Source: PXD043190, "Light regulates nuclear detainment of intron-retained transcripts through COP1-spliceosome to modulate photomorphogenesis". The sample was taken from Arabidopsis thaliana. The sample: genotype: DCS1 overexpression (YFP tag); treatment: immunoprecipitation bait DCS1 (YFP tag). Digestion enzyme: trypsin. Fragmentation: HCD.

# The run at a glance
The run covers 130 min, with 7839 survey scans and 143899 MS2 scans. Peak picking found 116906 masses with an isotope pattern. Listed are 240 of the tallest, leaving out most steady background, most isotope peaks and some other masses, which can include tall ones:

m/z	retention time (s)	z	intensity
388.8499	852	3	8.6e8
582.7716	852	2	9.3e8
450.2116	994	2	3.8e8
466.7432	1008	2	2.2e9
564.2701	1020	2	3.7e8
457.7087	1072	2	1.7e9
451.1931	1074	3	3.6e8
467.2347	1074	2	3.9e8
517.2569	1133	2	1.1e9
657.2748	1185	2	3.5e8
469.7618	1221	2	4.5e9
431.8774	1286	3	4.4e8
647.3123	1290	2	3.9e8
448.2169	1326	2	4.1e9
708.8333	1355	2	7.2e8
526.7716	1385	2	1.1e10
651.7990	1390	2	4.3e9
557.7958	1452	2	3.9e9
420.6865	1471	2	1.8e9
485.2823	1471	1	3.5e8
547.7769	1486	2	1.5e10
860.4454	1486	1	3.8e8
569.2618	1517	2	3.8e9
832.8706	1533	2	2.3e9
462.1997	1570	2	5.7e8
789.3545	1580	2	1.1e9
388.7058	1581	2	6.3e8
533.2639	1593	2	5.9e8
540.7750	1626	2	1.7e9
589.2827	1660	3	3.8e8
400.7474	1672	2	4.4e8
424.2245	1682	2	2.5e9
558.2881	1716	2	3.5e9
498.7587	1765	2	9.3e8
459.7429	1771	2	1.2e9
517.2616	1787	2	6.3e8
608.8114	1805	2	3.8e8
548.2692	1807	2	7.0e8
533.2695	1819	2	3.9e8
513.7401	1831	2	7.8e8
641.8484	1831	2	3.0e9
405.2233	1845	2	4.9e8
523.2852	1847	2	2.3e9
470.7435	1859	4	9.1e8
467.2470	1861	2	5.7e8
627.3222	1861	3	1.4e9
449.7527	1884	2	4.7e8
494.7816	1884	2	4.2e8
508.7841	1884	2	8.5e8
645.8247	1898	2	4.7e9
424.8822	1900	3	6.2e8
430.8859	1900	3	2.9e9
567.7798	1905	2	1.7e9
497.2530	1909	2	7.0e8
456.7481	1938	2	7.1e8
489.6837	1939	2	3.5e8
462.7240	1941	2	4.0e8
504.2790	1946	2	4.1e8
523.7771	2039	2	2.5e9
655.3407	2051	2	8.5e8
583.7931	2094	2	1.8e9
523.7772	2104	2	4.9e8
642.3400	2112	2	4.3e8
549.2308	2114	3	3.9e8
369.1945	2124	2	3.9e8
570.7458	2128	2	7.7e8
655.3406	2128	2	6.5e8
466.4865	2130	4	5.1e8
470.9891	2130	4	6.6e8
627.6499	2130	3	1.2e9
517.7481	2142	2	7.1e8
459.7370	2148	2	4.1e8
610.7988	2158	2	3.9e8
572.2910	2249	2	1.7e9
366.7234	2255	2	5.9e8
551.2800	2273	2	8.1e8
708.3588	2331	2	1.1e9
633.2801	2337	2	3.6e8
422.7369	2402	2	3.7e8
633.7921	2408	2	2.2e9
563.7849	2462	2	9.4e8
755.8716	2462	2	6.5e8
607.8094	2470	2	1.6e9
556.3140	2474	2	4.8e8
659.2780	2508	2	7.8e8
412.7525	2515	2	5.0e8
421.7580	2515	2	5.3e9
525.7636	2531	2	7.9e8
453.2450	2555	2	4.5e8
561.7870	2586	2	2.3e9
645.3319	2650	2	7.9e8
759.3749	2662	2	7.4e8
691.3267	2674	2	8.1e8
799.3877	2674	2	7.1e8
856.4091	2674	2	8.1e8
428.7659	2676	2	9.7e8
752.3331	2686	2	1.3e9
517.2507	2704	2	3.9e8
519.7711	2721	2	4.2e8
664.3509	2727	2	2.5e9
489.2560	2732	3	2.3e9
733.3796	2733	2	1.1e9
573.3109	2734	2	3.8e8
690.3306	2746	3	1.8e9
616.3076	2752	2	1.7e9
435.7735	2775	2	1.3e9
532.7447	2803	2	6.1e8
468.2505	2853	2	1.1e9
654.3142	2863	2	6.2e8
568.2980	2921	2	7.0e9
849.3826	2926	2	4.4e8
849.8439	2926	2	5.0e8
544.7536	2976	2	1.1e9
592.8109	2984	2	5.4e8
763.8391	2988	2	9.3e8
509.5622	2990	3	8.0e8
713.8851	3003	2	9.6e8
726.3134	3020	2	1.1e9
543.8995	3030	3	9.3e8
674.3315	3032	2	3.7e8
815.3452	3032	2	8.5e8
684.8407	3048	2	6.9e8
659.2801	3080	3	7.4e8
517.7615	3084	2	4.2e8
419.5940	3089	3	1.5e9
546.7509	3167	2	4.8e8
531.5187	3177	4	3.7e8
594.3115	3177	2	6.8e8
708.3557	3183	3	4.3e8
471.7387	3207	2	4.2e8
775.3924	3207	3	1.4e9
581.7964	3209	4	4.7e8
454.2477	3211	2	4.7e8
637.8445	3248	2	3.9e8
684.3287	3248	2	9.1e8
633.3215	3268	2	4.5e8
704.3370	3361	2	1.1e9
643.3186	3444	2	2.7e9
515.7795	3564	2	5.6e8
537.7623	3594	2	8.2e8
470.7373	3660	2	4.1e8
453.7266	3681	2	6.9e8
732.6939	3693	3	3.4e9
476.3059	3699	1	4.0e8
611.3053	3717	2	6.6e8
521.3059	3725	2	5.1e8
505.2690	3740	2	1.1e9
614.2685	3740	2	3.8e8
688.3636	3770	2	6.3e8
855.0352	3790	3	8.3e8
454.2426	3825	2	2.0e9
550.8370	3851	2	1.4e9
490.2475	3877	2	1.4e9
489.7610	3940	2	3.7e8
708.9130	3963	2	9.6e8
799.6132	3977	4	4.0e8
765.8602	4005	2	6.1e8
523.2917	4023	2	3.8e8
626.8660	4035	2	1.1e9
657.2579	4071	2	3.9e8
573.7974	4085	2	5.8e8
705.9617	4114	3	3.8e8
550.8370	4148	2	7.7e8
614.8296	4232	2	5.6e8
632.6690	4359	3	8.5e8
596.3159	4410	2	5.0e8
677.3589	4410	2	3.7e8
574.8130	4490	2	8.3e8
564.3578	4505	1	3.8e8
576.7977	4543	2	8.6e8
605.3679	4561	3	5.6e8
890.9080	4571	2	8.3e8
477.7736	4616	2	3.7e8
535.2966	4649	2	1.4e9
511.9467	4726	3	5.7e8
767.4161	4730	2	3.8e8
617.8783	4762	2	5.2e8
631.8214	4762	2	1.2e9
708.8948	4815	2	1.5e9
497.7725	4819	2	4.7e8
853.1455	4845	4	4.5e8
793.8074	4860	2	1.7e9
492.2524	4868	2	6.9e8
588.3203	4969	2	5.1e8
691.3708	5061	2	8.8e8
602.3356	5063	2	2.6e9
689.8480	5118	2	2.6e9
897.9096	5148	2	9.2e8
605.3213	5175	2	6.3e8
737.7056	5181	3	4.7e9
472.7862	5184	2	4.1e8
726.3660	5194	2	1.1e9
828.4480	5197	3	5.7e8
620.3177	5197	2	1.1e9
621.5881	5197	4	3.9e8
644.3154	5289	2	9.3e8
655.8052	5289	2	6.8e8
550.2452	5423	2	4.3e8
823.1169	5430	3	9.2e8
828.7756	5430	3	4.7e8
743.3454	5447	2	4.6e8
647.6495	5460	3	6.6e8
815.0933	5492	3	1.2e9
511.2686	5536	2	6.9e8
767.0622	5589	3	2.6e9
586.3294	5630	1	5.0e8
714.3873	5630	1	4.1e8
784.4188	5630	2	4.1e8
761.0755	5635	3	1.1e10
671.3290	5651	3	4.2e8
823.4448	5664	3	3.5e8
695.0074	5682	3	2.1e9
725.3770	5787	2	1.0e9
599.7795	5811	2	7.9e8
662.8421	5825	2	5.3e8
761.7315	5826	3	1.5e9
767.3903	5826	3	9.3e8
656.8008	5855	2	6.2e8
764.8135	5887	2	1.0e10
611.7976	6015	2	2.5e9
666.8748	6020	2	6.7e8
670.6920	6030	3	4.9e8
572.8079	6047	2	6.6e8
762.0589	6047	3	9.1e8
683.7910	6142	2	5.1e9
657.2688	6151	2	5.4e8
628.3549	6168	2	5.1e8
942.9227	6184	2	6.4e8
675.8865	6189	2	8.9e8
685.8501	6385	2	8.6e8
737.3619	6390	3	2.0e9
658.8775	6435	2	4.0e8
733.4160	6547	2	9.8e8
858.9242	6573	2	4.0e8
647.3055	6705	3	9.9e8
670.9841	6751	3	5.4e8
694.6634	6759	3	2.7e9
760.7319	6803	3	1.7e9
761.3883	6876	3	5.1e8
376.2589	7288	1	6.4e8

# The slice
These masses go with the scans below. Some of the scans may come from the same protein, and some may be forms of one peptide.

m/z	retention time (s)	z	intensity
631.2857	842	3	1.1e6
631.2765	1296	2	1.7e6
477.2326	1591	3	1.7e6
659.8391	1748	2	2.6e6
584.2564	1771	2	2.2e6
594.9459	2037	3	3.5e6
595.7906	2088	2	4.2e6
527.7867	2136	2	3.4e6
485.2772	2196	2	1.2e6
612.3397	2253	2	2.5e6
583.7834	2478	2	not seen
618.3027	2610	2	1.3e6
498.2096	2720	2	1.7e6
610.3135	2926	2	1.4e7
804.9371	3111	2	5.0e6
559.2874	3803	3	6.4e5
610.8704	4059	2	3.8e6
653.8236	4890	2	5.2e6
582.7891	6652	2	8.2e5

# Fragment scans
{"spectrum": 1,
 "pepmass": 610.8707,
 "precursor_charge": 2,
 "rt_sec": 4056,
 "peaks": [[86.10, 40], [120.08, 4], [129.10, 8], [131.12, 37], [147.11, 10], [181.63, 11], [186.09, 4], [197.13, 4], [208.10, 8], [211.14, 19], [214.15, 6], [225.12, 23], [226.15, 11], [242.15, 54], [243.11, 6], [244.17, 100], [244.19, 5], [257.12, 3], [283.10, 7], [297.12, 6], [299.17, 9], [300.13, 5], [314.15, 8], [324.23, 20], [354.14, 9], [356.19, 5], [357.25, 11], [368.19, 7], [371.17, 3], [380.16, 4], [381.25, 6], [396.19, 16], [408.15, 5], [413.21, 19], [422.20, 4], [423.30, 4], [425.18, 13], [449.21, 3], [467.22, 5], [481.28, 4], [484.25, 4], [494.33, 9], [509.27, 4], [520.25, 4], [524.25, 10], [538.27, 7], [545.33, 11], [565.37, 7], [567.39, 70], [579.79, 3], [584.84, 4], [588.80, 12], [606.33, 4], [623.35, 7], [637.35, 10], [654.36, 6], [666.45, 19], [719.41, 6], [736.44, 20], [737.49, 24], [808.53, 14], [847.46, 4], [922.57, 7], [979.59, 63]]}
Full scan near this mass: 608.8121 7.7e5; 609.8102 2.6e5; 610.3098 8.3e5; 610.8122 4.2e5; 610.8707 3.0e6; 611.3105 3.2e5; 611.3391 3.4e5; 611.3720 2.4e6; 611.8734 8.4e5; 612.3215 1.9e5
Peaks accounted for: 86.10: immonium L/I, 129.10: y1-H2O, 147.11: y1, 186.09: internal-QG, 197.13: internal-VP, 211.14: internal-PL, 214.15: a2, 225.12: b2-NH3, 226.15: y2-H2O, 242.15: b2, 243.11: internal-GNA, 244.17: y2, 257.12: internal-NAA, 299.17: b3, 300.13: internal-QGN, 314.15: internal-GNAA, 324.23: internal-PLI, 356.19: internal-NAAV, 357.25: y3, 371.17: internal-QGNA, 381.25: internal-AVPL, 396.19: b4-NH3, 413.21: b4, 423.30: internal-VPLI, 467.22: b5-NH3, 484.25: b5, 538.27: b6-NH3, 567.39: y5, 654.36: b7, 666.45: y6, 737.49: y7, 808.53: y8, 847.46: b9-NH3, 922.57: y9, 979.59: y10
Peptide candidates:
  LQGNAAVPLIPK (0.99)

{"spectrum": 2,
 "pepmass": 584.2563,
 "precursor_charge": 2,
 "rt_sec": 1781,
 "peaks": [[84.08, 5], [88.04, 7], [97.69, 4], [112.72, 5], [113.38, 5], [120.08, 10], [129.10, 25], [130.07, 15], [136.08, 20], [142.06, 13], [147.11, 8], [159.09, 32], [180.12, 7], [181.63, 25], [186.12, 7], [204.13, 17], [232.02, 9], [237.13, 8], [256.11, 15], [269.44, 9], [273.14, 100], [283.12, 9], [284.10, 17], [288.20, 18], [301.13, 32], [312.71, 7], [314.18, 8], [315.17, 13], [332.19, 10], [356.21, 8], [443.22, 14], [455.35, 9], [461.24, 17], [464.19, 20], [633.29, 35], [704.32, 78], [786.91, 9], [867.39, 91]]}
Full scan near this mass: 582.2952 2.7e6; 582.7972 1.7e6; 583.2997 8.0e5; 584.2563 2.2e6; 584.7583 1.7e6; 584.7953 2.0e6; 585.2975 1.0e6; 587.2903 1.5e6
Peaks accounted for: 84.08: immonium K-NH3, 88.04: immonium D, 129.10: y1-H2O, 136.08: immonium Y, 147.11: y1, 159.09: immonium W, 186.12: y2-H2O, 204.13: y2, 273.14: a2, 283.12: b2-H2O, 301.13: b2, 314.18: y3-H2O, 315.17: y3-NH3, 332.19: y3, 443.22: y4-H2O, 461.24: y4, 464.19: b3, 633.29: y6, 704.32: y7, 867.39: y8
Peptide candidates:
  NWYAGDEQGK (0.99)

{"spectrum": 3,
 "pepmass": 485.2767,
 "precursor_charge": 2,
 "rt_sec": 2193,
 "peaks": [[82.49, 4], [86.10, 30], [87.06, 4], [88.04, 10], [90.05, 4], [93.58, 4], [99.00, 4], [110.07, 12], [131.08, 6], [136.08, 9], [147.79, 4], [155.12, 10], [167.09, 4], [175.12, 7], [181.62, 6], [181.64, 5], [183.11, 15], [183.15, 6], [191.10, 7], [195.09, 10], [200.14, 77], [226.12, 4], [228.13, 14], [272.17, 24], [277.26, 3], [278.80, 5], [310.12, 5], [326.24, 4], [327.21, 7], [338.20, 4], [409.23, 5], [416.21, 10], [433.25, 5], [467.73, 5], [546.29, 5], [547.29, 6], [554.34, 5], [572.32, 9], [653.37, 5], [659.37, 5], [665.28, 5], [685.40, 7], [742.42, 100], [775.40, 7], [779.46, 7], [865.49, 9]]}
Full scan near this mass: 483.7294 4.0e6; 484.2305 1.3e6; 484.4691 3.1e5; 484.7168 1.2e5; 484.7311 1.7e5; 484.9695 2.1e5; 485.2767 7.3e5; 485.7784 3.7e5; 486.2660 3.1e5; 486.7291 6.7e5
Peaks accounted for: 86.10: immonium L/I, 87.06: a1, 90.05: y1, 191.10: y2, 200.14: a2, 228.13: b2, 327.21: internal-GLR, 416.21: y5, 554.34: b5, 572.32: y6, 685.40: y7, 742.42: y8, 779.46: b8
Peptide candidates:
  NLGLRPGATA (0.99)

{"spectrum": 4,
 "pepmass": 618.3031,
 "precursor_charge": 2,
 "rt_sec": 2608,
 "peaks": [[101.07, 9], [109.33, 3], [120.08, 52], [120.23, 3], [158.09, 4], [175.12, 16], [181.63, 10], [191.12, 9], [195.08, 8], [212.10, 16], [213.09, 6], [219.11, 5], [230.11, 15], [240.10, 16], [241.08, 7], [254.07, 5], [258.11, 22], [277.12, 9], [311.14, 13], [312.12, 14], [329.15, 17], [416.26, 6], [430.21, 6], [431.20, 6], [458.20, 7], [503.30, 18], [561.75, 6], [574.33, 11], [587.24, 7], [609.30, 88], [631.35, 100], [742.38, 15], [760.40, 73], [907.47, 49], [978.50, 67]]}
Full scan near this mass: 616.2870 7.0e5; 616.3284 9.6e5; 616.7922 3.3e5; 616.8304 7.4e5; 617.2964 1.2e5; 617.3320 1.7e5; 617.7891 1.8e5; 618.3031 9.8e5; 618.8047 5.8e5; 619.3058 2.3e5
Peaks accounted for: 101.07: a1, 120.08: immonium F, 158.09: y1-NH3, 175.12: y1, 191.12: internal-AF-CO, 219.11: internal-AF, 230.11: a2, 240.10: b2-H2O, 241.08: b2-NH3, 258.11: b2, 277.12: internal-FE, 311.14: b3-H2O, 312.12: b3-NH3, 329.15: b3, 416.26: y3, 503.30: y4, 574.33: y5, 587.24: b5-H2O, 609.30: prec-H2O++, 631.35: y6, 742.38: y7-H2O, 760.40: y7, 907.47: y8, 978.50: y9
Peptide candidates:
  QEAFEGASQLR (0.99)

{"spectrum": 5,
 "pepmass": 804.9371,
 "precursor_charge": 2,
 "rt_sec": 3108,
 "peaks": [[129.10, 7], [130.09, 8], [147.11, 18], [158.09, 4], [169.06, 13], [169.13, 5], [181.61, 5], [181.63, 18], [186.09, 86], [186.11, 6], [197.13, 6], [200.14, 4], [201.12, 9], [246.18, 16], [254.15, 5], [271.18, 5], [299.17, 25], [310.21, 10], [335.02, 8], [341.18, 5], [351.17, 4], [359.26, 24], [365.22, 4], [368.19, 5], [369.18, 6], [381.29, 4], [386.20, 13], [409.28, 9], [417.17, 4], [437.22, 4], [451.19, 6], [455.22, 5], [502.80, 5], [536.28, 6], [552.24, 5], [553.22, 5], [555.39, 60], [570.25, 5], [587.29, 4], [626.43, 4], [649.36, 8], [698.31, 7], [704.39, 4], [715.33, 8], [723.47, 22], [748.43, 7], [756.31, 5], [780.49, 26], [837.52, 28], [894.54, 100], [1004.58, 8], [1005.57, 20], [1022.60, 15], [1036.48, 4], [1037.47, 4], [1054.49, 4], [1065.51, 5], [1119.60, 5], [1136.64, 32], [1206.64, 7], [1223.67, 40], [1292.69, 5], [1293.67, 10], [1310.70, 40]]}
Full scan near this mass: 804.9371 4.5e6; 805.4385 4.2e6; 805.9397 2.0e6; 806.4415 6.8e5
Peaks accounted for: 129.10: y1-H2O, 130.09: y1-NH3, 147.11: y1, 158.09: a2, 169.06: b2-NH3, 169.13: internal-PV-CO, 186.09: b2, 197.13: internal-PV, 201.12: internal-IS, 246.18: y2, 271.18: a3, 299.17: b3, 310.21: internal-PVL, 359.26: y3, 365.22: internal-PAPV, 368.19: b4-H2O, 369.18: b4-NH3, 386.20: b4, 409.28: internal-PVLV, 417.17: internal-SSNQ, 455.22: b5-H2O, 555.39: y5, 570.25: b6-NH3, 698.31: b7-NH3, 715.33: b7, 723.47: y7, 780.49: y8, 837.52: y9, 894.54: y10, 1005.57: y11-NH3, 1022.60: y11, 1036.48: b12-H2O, 1037.47: b12-NH3, 1054.49: b12, 1136.64: y12, 1206.64: y13-NH3, 1223.67: y13, 1292.69: y14-H2O, 1293.67: y14-NH3, 1310.70: y14
Peptide candidates:
  ANISSNQGGGPAPVLVK (0.99)

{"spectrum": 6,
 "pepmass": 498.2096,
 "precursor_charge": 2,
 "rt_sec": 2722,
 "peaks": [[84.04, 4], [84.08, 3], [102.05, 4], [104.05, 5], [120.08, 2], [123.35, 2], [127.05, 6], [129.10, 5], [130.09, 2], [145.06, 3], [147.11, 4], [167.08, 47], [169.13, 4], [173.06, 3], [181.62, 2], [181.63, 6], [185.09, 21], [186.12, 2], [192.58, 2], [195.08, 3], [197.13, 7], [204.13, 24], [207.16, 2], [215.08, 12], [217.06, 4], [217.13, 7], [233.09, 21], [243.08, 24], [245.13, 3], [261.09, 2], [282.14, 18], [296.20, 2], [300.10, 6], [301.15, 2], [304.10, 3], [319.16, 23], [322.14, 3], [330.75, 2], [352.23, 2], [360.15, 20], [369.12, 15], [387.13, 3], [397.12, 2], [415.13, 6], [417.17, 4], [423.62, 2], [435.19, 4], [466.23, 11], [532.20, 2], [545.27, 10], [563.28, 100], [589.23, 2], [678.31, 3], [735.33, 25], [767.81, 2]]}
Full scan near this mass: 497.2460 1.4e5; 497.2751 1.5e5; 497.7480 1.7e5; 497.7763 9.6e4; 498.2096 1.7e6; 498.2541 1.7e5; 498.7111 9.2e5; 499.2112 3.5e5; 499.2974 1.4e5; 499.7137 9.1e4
Peaks accounted for: 84.04: immonium E-H2O, 84.08: immonium K-NH3, 102.05: a1, 104.05: immonium M, 120.08: immonium F, 129.10: y1-H2O, 130.09: y1-NH3, 145.06: internal-GD-CO, 147.11: y1, 173.06: internal-GD, 186.12: y2-H2O, 204.13: y2, 217.13: internal-PF-CO, 233.09: a2, 243.08: b2-H2O, 245.13: internal-PF, 261.09: b2, 282.14: y5++, 300.10: b3-H2O, 301.15: y3-H2O, 304.10: internal-MGD, 319.16: y3, 360.15: internal-DPF, 415.13: b4-H2O, 417.17: internal-GDPF, 466.23: y4, 545.27: y5-H2O, 563.28: y5, 678.31: y6, 735.33: y7
Peptide candidates:
  EMGDPFDGK (0.99)

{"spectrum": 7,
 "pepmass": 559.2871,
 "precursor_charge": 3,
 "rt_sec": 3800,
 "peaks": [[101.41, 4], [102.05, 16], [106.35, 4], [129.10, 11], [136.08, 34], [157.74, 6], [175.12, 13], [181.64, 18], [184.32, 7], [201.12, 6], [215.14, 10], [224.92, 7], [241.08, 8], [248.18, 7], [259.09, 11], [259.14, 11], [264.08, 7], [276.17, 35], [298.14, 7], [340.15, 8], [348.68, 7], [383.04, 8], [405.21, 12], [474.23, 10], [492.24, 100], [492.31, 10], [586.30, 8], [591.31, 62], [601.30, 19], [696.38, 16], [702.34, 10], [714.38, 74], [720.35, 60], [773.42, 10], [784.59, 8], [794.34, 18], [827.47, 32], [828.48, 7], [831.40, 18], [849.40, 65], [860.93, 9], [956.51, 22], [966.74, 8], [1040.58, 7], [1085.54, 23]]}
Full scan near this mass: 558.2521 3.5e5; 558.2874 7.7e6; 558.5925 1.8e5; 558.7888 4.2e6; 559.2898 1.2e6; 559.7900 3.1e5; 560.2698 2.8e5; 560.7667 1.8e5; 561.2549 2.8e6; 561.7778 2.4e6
Peaks accounted for: 102.05: immonium E, 175.12: y1, 201.12: internal-SL, 241.08: internal-EE-H2O, 259.09: internal-EE, 259.14: y2-NH3, 276.17: y2, 348.68: b6-H2O++, 405.21: y3, 474.23: y4-H2O, 492.24: y4, 591.31: y5, 601.30: b5, 696.38: b6-H2O, 702.34: y6-H2O, 714.38: b6, 720.35: y6, 827.47: b7, 849.40: y7, 956.51: b8, 1085.54: b9
Peptide candidates:
  KQQESLLEEVSETR (0.99)

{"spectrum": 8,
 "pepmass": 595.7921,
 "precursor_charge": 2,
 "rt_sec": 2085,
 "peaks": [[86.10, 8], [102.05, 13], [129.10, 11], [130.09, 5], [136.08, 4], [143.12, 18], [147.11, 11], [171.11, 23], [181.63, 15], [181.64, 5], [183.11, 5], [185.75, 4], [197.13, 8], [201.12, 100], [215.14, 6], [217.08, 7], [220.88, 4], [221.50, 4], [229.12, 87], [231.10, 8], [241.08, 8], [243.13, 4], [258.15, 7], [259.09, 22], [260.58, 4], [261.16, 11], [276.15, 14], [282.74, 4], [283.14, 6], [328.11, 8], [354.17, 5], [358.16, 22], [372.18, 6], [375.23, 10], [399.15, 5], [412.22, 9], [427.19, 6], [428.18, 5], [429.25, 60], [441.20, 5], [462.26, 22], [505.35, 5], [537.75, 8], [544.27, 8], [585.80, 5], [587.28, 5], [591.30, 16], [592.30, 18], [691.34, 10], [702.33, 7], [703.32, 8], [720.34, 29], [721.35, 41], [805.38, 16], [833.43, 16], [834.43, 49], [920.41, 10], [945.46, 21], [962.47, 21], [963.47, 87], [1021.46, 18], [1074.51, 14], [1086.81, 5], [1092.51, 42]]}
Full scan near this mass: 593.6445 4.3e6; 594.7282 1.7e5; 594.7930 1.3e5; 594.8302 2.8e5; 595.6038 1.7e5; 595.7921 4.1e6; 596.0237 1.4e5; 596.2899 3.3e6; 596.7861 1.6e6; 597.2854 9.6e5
Peaks accounted for: 86.10: immonium L/I, 102.05: immonium E, 129.10: y1-H2O, 130.09: y1-NH3, 147.11: y1, 201.12: a2, 229.12: b2, 258.15: y2-H2O, 276.15: y2, 354.17: internal-EEI-H2O, 358.16: b3, 372.18: internal-EEI, 375.23: y3, 462.26: y4, 537.75: y9-NH3++, 587.28: prec-NH3++, 591.30: y5, 702.33: y6-H2O, 703.32: y6-NH3, 720.34: y6, 833.43: y7, 945.46: y8-NH3, 962.47: y8
Peptide candidates:
  VEEIEESVEK (0.99)

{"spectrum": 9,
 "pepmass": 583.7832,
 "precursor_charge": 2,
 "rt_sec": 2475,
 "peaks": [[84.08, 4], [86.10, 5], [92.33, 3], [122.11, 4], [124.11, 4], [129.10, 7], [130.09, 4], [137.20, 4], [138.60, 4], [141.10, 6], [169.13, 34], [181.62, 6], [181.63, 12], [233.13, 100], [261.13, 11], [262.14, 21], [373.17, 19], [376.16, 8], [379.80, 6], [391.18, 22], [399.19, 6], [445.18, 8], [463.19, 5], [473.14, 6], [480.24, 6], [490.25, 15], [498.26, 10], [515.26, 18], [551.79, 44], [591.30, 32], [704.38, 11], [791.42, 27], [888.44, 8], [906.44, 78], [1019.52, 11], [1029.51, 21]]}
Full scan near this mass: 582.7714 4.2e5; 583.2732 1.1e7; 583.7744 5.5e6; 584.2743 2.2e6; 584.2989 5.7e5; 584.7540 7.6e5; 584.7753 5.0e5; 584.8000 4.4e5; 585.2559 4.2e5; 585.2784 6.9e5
Peaks accounted for: 84.08: immonium K-NH3, 86.10: immonium L/I, 129.10: y1-H2O, 130.09: y1-NH3, 233.13: a2, 261.13: b2, 262.14: y2, 373.17: y3-H2O, 376.16: b3, 391.18: y3, 399.19: b4-CH4SO, 445.18: b4-H2O, 463.19: b4, 490.25: y4, 551.79: prec-CH4SO++, 591.30: y5, 704.38: y6, 791.42: y7, 888.44: y8-H2O, 906.44: y8, 1019.52: y9
Peptide candidates:
  M(ox)IDSLTVEDK (0.99)

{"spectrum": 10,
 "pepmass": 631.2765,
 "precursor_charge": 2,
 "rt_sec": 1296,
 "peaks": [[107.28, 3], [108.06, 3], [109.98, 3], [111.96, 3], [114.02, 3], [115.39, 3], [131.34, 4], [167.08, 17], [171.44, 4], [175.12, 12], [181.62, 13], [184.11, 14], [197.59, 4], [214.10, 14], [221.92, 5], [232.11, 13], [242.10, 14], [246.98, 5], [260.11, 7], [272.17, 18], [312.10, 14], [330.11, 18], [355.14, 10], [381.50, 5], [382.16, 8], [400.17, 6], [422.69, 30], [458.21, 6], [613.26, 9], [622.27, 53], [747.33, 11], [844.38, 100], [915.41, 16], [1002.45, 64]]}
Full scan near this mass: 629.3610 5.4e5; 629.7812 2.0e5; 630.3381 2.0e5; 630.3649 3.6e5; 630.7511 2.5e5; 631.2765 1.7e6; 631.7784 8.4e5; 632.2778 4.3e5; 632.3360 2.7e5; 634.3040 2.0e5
Peaks accounted for: 175.12: y1, 232.11: a2, 242.10: b2-H2O, 260.11: b2, 330.11: b3-NH3, 400.17: b4-H2O, 422.69: y7++, 458.21: y8++, 622.27: prec-H2O++, 747.33: y6, 844.38: y7, 915.41: y8, 1002.45: y9
Peptide candidates:
  QMSAPDQEAER (0.99)

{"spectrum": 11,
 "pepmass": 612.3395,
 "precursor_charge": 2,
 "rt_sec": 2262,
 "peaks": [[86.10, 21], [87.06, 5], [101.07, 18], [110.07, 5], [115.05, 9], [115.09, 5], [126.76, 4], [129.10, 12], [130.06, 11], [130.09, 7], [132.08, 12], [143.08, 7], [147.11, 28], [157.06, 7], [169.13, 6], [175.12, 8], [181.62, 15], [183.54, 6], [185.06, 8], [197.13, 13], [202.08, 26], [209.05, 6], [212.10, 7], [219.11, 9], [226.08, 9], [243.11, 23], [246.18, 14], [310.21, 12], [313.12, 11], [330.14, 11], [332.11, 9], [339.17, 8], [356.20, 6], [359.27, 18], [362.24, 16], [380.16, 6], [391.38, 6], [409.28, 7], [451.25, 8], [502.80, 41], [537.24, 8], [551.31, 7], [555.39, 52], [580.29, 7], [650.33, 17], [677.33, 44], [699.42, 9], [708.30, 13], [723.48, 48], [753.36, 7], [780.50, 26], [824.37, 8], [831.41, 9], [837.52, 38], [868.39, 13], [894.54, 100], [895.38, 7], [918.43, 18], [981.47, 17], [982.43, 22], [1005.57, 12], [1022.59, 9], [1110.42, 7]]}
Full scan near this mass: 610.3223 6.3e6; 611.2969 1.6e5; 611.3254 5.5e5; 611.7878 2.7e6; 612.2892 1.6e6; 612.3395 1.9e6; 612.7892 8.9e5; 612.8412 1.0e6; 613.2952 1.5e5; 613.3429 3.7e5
Relative to scan 5, this peptide measures about 385.20 Da lighter. Recurring here: that scan's y2, y3, y5, y7, y8, y9, y10 and y11. Moved by the same mass: scan 5's b7 to 330.14 (b3 here).
Peaks accounted for: 86.10: immonium L/I, 87.06: immonium N, 101.07: immonium Q, 115.05: internal-GG, 129.10: y1-H2O, 130.09: y1-NH3, 147.11: y1, 169.13: internal-PV-CO, 185.06: b2-NH3, 197.13: internal-PV, 202.08: b2, 212.10: internal-GGP, 243.11: internal-NQ, 246.18: y2, 310.21: internal-PVL, 313.12: b3-NH3, 330.14: b3, 359.27: y3, 362.24: y7++, 409.28: internal-PVLV, 555.39: y5, 723.48: y7, 780.50: y8, 837.52: y9, 894.54: y10, 1005.57: y11-NH3, 1022.59: y11
Peptide candidates:
  SNQGGGPAPVLVK (0.99)

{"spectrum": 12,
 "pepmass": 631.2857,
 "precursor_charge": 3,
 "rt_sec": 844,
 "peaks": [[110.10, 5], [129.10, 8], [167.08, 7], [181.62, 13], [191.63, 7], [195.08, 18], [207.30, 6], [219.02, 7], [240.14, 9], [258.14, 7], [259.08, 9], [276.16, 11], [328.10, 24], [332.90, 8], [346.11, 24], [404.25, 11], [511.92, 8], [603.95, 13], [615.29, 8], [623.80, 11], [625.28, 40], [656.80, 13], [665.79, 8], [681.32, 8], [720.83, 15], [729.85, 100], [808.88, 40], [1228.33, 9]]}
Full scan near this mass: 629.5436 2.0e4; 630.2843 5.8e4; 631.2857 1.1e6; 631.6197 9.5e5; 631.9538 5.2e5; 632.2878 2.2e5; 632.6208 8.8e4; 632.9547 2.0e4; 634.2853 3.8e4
Peaks accounted for: 129.10: y1-H2O, 258.14: y2-H2O, 259.08: b2-NH3, 276.16: y2, 346.11: b3-NH3, 404.25: y3, 615.29: y10-NH3++, 623.80: y10++, 625.28: prec-H2O+++, 681.32: y11++, 720.83: y12-H2O++, 729.85: y12++, 808.88: y14++
Peptide candidates:
  QM(ox)SAPDQEAERNDKEK (0.90)

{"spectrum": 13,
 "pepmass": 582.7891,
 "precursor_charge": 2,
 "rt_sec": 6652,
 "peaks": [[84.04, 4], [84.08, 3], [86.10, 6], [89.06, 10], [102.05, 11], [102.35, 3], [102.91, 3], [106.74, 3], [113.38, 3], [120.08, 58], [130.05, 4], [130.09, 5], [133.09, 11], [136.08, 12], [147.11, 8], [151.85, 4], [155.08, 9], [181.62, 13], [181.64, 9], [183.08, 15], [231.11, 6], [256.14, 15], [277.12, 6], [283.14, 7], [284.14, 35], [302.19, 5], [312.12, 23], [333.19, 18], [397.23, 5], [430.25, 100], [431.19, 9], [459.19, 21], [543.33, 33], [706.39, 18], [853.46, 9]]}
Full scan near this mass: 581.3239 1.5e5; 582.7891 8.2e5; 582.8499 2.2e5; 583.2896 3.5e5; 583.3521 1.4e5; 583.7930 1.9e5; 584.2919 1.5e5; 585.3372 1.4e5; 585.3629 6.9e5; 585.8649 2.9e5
Peaks accounted for: 84.04: a1, 84.08: immonium K-NH3, 86.10: immonium L/I, 102.05: immonium E, 120.08: immonium F, 130.09: y1-NH3, 136.08: immonium Y, 147.11: y1, 155.08: a2, 183.08: b2, 256.14: internal-PW-CO, 277.12: internal-EF, 284.14: internal-PW, 312.12: b3, 333.19: y2, 430.25: y3, 431.19: a4, 459.19: b4, 543.33: y4, 706.39: y5, 853.46: y6
Peptide candidates:
  (pyro)-QAEFYLPWK (0.99)

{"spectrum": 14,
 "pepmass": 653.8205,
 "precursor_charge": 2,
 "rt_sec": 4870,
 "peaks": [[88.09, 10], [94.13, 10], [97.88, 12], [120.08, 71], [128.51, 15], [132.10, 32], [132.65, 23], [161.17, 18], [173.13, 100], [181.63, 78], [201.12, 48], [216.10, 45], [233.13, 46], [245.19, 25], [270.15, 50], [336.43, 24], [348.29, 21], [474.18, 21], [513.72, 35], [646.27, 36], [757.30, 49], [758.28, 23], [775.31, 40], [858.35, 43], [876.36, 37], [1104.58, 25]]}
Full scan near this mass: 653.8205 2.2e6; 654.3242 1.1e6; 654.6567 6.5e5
Peaks accounted for: 132.10: y1, 216.10: b2, 245.19: y2, 474.18: b4, 646.27: b6, 757.30: b7-H2O, 758.28: b7-NH3, 775.31: b7, 858.35: b8-H2O, 876.36: b8
Peptide candidates:
  TNEEATETVSIL (0.99)

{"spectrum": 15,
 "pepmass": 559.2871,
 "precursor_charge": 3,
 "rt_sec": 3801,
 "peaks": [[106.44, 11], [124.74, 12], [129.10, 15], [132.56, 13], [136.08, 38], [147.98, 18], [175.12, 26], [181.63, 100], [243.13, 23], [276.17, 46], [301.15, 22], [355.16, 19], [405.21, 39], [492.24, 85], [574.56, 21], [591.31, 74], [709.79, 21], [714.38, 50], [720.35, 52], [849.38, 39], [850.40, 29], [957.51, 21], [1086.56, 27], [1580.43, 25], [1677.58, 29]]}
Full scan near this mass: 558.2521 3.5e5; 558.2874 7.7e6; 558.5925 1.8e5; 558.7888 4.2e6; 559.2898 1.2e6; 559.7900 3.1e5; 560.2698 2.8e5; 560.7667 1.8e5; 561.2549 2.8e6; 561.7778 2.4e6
Same precursor as scan 7 and at about the same time. Recurring here: that scan's b6, y1, y2, y3, y4, y5, y6 and y7.
Peaks accounted for: 175.12: y1, 243.13: internal-LE, 276.17: y2, 301.15: b5++, 405.21: y3, 492.24: y4, 591.31: y5, 714.38: b6, 720.35: y6, 849.38: y7
Peptide candidates:
  KQQESLLEEVSETR (0.99)

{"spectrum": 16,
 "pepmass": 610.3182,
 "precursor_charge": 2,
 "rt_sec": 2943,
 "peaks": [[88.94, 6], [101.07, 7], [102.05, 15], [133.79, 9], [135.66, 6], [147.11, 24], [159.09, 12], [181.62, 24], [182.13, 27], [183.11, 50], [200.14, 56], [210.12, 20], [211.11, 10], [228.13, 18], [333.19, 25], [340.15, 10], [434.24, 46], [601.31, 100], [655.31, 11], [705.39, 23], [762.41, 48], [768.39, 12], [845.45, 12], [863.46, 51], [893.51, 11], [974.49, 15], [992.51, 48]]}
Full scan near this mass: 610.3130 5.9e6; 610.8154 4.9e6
Peaks accounted for: 101.07: a1, 102.05: immonium E, 147.11: y1, 159.09: immonium W, 200.14: a2, 210.12: b2-H2O, 211.11: b2-NH3, 228.13: b2, 333.19: y2, 340.15: b3-NH3, 434.24: y3, 601.31: prec-H2O++, 655.31: b7-H2O, 705.39: y6, 762.41: y7, 768.39: b8-H2O, 845.45: y8-H2O, 863.46: y8, 974.49: y9-H2O, 992.51: y9
Peptide candidates:
  QVETGSAITWK (0.99)

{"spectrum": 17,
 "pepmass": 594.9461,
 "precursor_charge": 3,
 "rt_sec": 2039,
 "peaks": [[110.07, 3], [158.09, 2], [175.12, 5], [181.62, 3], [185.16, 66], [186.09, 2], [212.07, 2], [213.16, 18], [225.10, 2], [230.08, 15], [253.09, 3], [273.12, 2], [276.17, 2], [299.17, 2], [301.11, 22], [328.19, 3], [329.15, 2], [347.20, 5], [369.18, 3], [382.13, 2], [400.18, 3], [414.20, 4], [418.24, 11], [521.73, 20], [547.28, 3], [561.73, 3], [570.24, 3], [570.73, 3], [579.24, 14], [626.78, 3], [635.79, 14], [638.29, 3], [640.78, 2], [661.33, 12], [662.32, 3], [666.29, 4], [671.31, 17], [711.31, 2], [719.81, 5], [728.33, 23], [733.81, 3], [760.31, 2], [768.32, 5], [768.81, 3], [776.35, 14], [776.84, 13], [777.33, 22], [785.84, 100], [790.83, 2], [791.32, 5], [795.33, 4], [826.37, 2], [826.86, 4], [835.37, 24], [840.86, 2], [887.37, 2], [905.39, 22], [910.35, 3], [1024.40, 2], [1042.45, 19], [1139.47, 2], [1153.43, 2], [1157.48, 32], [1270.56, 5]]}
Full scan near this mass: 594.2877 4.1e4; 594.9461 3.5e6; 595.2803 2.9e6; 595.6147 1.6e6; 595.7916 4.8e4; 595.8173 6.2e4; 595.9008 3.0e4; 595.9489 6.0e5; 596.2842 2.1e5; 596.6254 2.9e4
Peaks accounted for: 110.07: immonium H, 158.09: y1-NH3, 175.12: y1, 185.16: a2, 186.09: internal-NA, 213.16: b2, 225.10: internal-DH-CO, 230.08: internal-DN, 253.09: internal-DH, 276.17: y2, 299.17: internal-NAI, 301.11: internal-DNA, 328.19: b3, 329.15: internal-VDN, 347.20: y3, 400.18: internal-VDNA, 414.20: internal-DNAI, 418.24: y4, 521.73: y9++, 547.28: y5, 570.24: y10-H2O++, 570.73: y10-NH3++, 579.24: y10++, 626.78: y11-H2O++, 635.79: y11++, 661.33: y6, 671.31: y12++, 719.81: y13-NH3++, 728.33: y13++, 776.35: y7, 776.84: y14-H2O++, 777.33: y14-NH3++, 785.84: y14++, 826.37: y15-H2O++, 826.86: y15-NH3++, 835.37: y15++, 905.39: y8, 1042.45: y9, 1139.47: y10-H2O, 1157.48: y10, 1270.56: y11
Peptide candidates:
  LVDNAIDHEDNEAATR (0.99)

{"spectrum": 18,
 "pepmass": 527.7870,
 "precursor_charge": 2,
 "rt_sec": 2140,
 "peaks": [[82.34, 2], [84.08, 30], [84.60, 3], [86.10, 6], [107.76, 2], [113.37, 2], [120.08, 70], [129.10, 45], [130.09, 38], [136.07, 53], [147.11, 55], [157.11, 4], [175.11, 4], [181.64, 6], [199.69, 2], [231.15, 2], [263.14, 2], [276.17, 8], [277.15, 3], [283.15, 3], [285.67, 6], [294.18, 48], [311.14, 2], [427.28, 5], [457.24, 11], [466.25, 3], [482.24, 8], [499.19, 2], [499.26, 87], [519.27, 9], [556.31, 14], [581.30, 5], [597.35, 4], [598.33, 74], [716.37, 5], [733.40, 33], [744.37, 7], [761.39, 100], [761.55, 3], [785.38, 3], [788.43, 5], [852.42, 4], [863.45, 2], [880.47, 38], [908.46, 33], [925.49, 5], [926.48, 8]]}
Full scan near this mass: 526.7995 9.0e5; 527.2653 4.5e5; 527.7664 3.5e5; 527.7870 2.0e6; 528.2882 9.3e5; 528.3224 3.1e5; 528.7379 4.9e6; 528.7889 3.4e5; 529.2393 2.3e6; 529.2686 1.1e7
Peaks accounted for: 84.08: immonium K-NH3, 86.10: immonium L/I, 120.08: immonium F, 129.10: y1-H2O, 130.09: y1-NH3, 136.07: immonium Y, 147.11: y1, 263.14: internal-VY, 276.17: y2-H2O, 277.15: y2-NH3, 294.18: y2, 457.24: y3, 482.24: b4-NH3, 499.26: b4, 519.27: prec-NH3++, 556.31: y4, 581.30: b5-NH3, 598.33: b5, 733.40: a6, 744.37: b6-NH3, 761.39: b6, 785.38: y6, 880.47: a7, 908.46: b7
Peptide candidates:
  RINDVYFK (0.99)

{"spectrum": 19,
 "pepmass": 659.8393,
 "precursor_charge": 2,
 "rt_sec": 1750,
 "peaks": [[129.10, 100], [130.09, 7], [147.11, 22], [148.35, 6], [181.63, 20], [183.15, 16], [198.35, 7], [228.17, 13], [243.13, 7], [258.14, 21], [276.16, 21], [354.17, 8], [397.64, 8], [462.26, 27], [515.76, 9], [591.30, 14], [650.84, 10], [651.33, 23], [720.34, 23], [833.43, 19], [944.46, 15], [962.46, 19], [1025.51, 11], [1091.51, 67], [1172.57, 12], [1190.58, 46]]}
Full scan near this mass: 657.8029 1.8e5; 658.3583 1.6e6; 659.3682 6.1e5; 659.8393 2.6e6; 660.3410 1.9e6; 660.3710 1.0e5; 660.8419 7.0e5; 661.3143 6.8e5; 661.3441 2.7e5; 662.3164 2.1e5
Relative to scan 8, the neutral mass is about 128.09 Da heavier. Shared peaks include scan 8's y1, y2, y4, y5, y6, y7 and y8.
Peaks accounted for: 129.10: y1-H2O, 130.09: y1-NH3, 147.11: y1, 228.17: b2, 243.13: internal-EI, 258.14: y2-H2O, 276.16: y2, 462.26: y4, 591.30: y5, 650.84: prec-H2O++, 651.33: prec-NH3++, 720.34: y6, 833.43: y7, 944.46: b8, 962.46: y8, 1025.51: b9-H2O, 1091.51: y9, 1172.57: b10, 1190.58: y10
Peptide candidates:
  KVEEIEESVEK (0.99)

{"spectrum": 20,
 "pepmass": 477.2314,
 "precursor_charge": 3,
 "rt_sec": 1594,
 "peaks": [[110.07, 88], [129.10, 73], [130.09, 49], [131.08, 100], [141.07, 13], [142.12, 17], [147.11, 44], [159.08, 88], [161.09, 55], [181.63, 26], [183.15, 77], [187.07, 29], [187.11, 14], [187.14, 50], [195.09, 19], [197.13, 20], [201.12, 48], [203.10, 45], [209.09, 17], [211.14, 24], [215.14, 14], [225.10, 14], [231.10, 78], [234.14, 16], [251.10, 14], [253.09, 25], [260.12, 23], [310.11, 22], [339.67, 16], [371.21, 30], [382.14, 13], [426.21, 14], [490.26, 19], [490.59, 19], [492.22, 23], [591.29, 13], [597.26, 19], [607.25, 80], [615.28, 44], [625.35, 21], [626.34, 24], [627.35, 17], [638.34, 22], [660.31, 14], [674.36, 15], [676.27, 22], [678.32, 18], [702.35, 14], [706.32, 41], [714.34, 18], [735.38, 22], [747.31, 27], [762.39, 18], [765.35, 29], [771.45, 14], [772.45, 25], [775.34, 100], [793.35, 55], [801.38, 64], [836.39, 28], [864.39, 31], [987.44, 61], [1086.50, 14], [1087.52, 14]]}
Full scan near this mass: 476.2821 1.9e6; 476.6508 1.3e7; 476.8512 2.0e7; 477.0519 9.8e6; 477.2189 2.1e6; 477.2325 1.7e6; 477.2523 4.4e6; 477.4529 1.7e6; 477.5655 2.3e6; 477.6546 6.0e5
Peaks accounted for: 110.07: immonium H, 129.10: y1-H2O, 130.09: y1-NH3, 147.11: y1, 187.14: a2, 197.13: b2-H2O, 215.14: b2, 234.14: y2, 371.21: y3, 382.14: internal-EDH, 597.26: y5-H2O, 615.28: y5, 714.34: y6, 801.38: y7, 987.44: y9, 1086.50: y10
Peptide candidates:
  ITEVGESVEDHSK (0.99)

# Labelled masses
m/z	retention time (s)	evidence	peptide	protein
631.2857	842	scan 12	QM(ox)SAPDQEAERNDKEK	EIF(ISO)4G1
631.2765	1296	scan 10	QMSAPDQEAER	EIF(ISO)4G1
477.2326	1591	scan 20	ITEVGESVEDHSK	At3g28270
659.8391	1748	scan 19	KVEEIEESVEK	At3g28270
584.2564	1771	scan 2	NWYAGDEQGK	ABCI8
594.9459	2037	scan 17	LVDNAIDHEDNEAATR	At3g28270
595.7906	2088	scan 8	VEEIEESVEK	At3g28270
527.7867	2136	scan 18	RINDVYFK	EIF(ISO)4G1
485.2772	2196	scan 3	NLGLRPGATA	EIF(ISO)4G1
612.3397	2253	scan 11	SNQGGGPAPVLVK	EIF(ISO)4G1
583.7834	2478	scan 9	M(ox)IDSLTVEDK	At3g28270
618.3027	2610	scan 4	QEAFEGASQLR	EIF(ISO)4G1
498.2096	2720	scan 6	EMGDPFDGK	At3g28270
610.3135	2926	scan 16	QVETGSAITWK	ABCI8
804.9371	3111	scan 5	ANISSNQGGGPAPVLVK	EIF(ISO)4G1
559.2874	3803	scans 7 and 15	KQQESLLEEVSETR	At3g28270
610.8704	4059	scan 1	LQGNAAVPLIPK	At2g02050
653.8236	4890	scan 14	TNEEATETVSIL	At3g28270
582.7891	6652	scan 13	(pyro)-QAEFYLPWK	At2g02050

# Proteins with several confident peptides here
- Scans 1 and 13: 2 peptides of NADH dehydrogenase [ubiquinone] 1 beta subcomplex subunit 7 (At2g02050, Q9SKC9). These scans cover residues 42-50 and 88-99 of its 103 residues.
- Scans 2 and 16: 2 peptides of Iron-sulfur cluster assembly SufBD family protein ABCI8, chloroplastic (ABCI8, Q9ZS97). These scans cover residues 347-356 and 380-390 of its 557 residues.
- Scans 3, 4, 5, 10, 11, 12 and 18: 7 peptides of Eukaryotic translation initiation factor isoform 4G-1 (EIF(ISO)4G1, Q93ZT6). These scans cover residues 181-197, 305-315, 320-335, 405-412 and 464-473 of its 780 residues.
- Scans 6, 7, 8, 9, 14, 15, 17, 19 and 20: 8 peptides of UPF0496 protein At3g28270 (At3g28270, Q9LHD9). These scans cover residues 43-52, 163-171, 182-195, 276-286, 290-301, 315-330 and 347-359 of its 374 residues.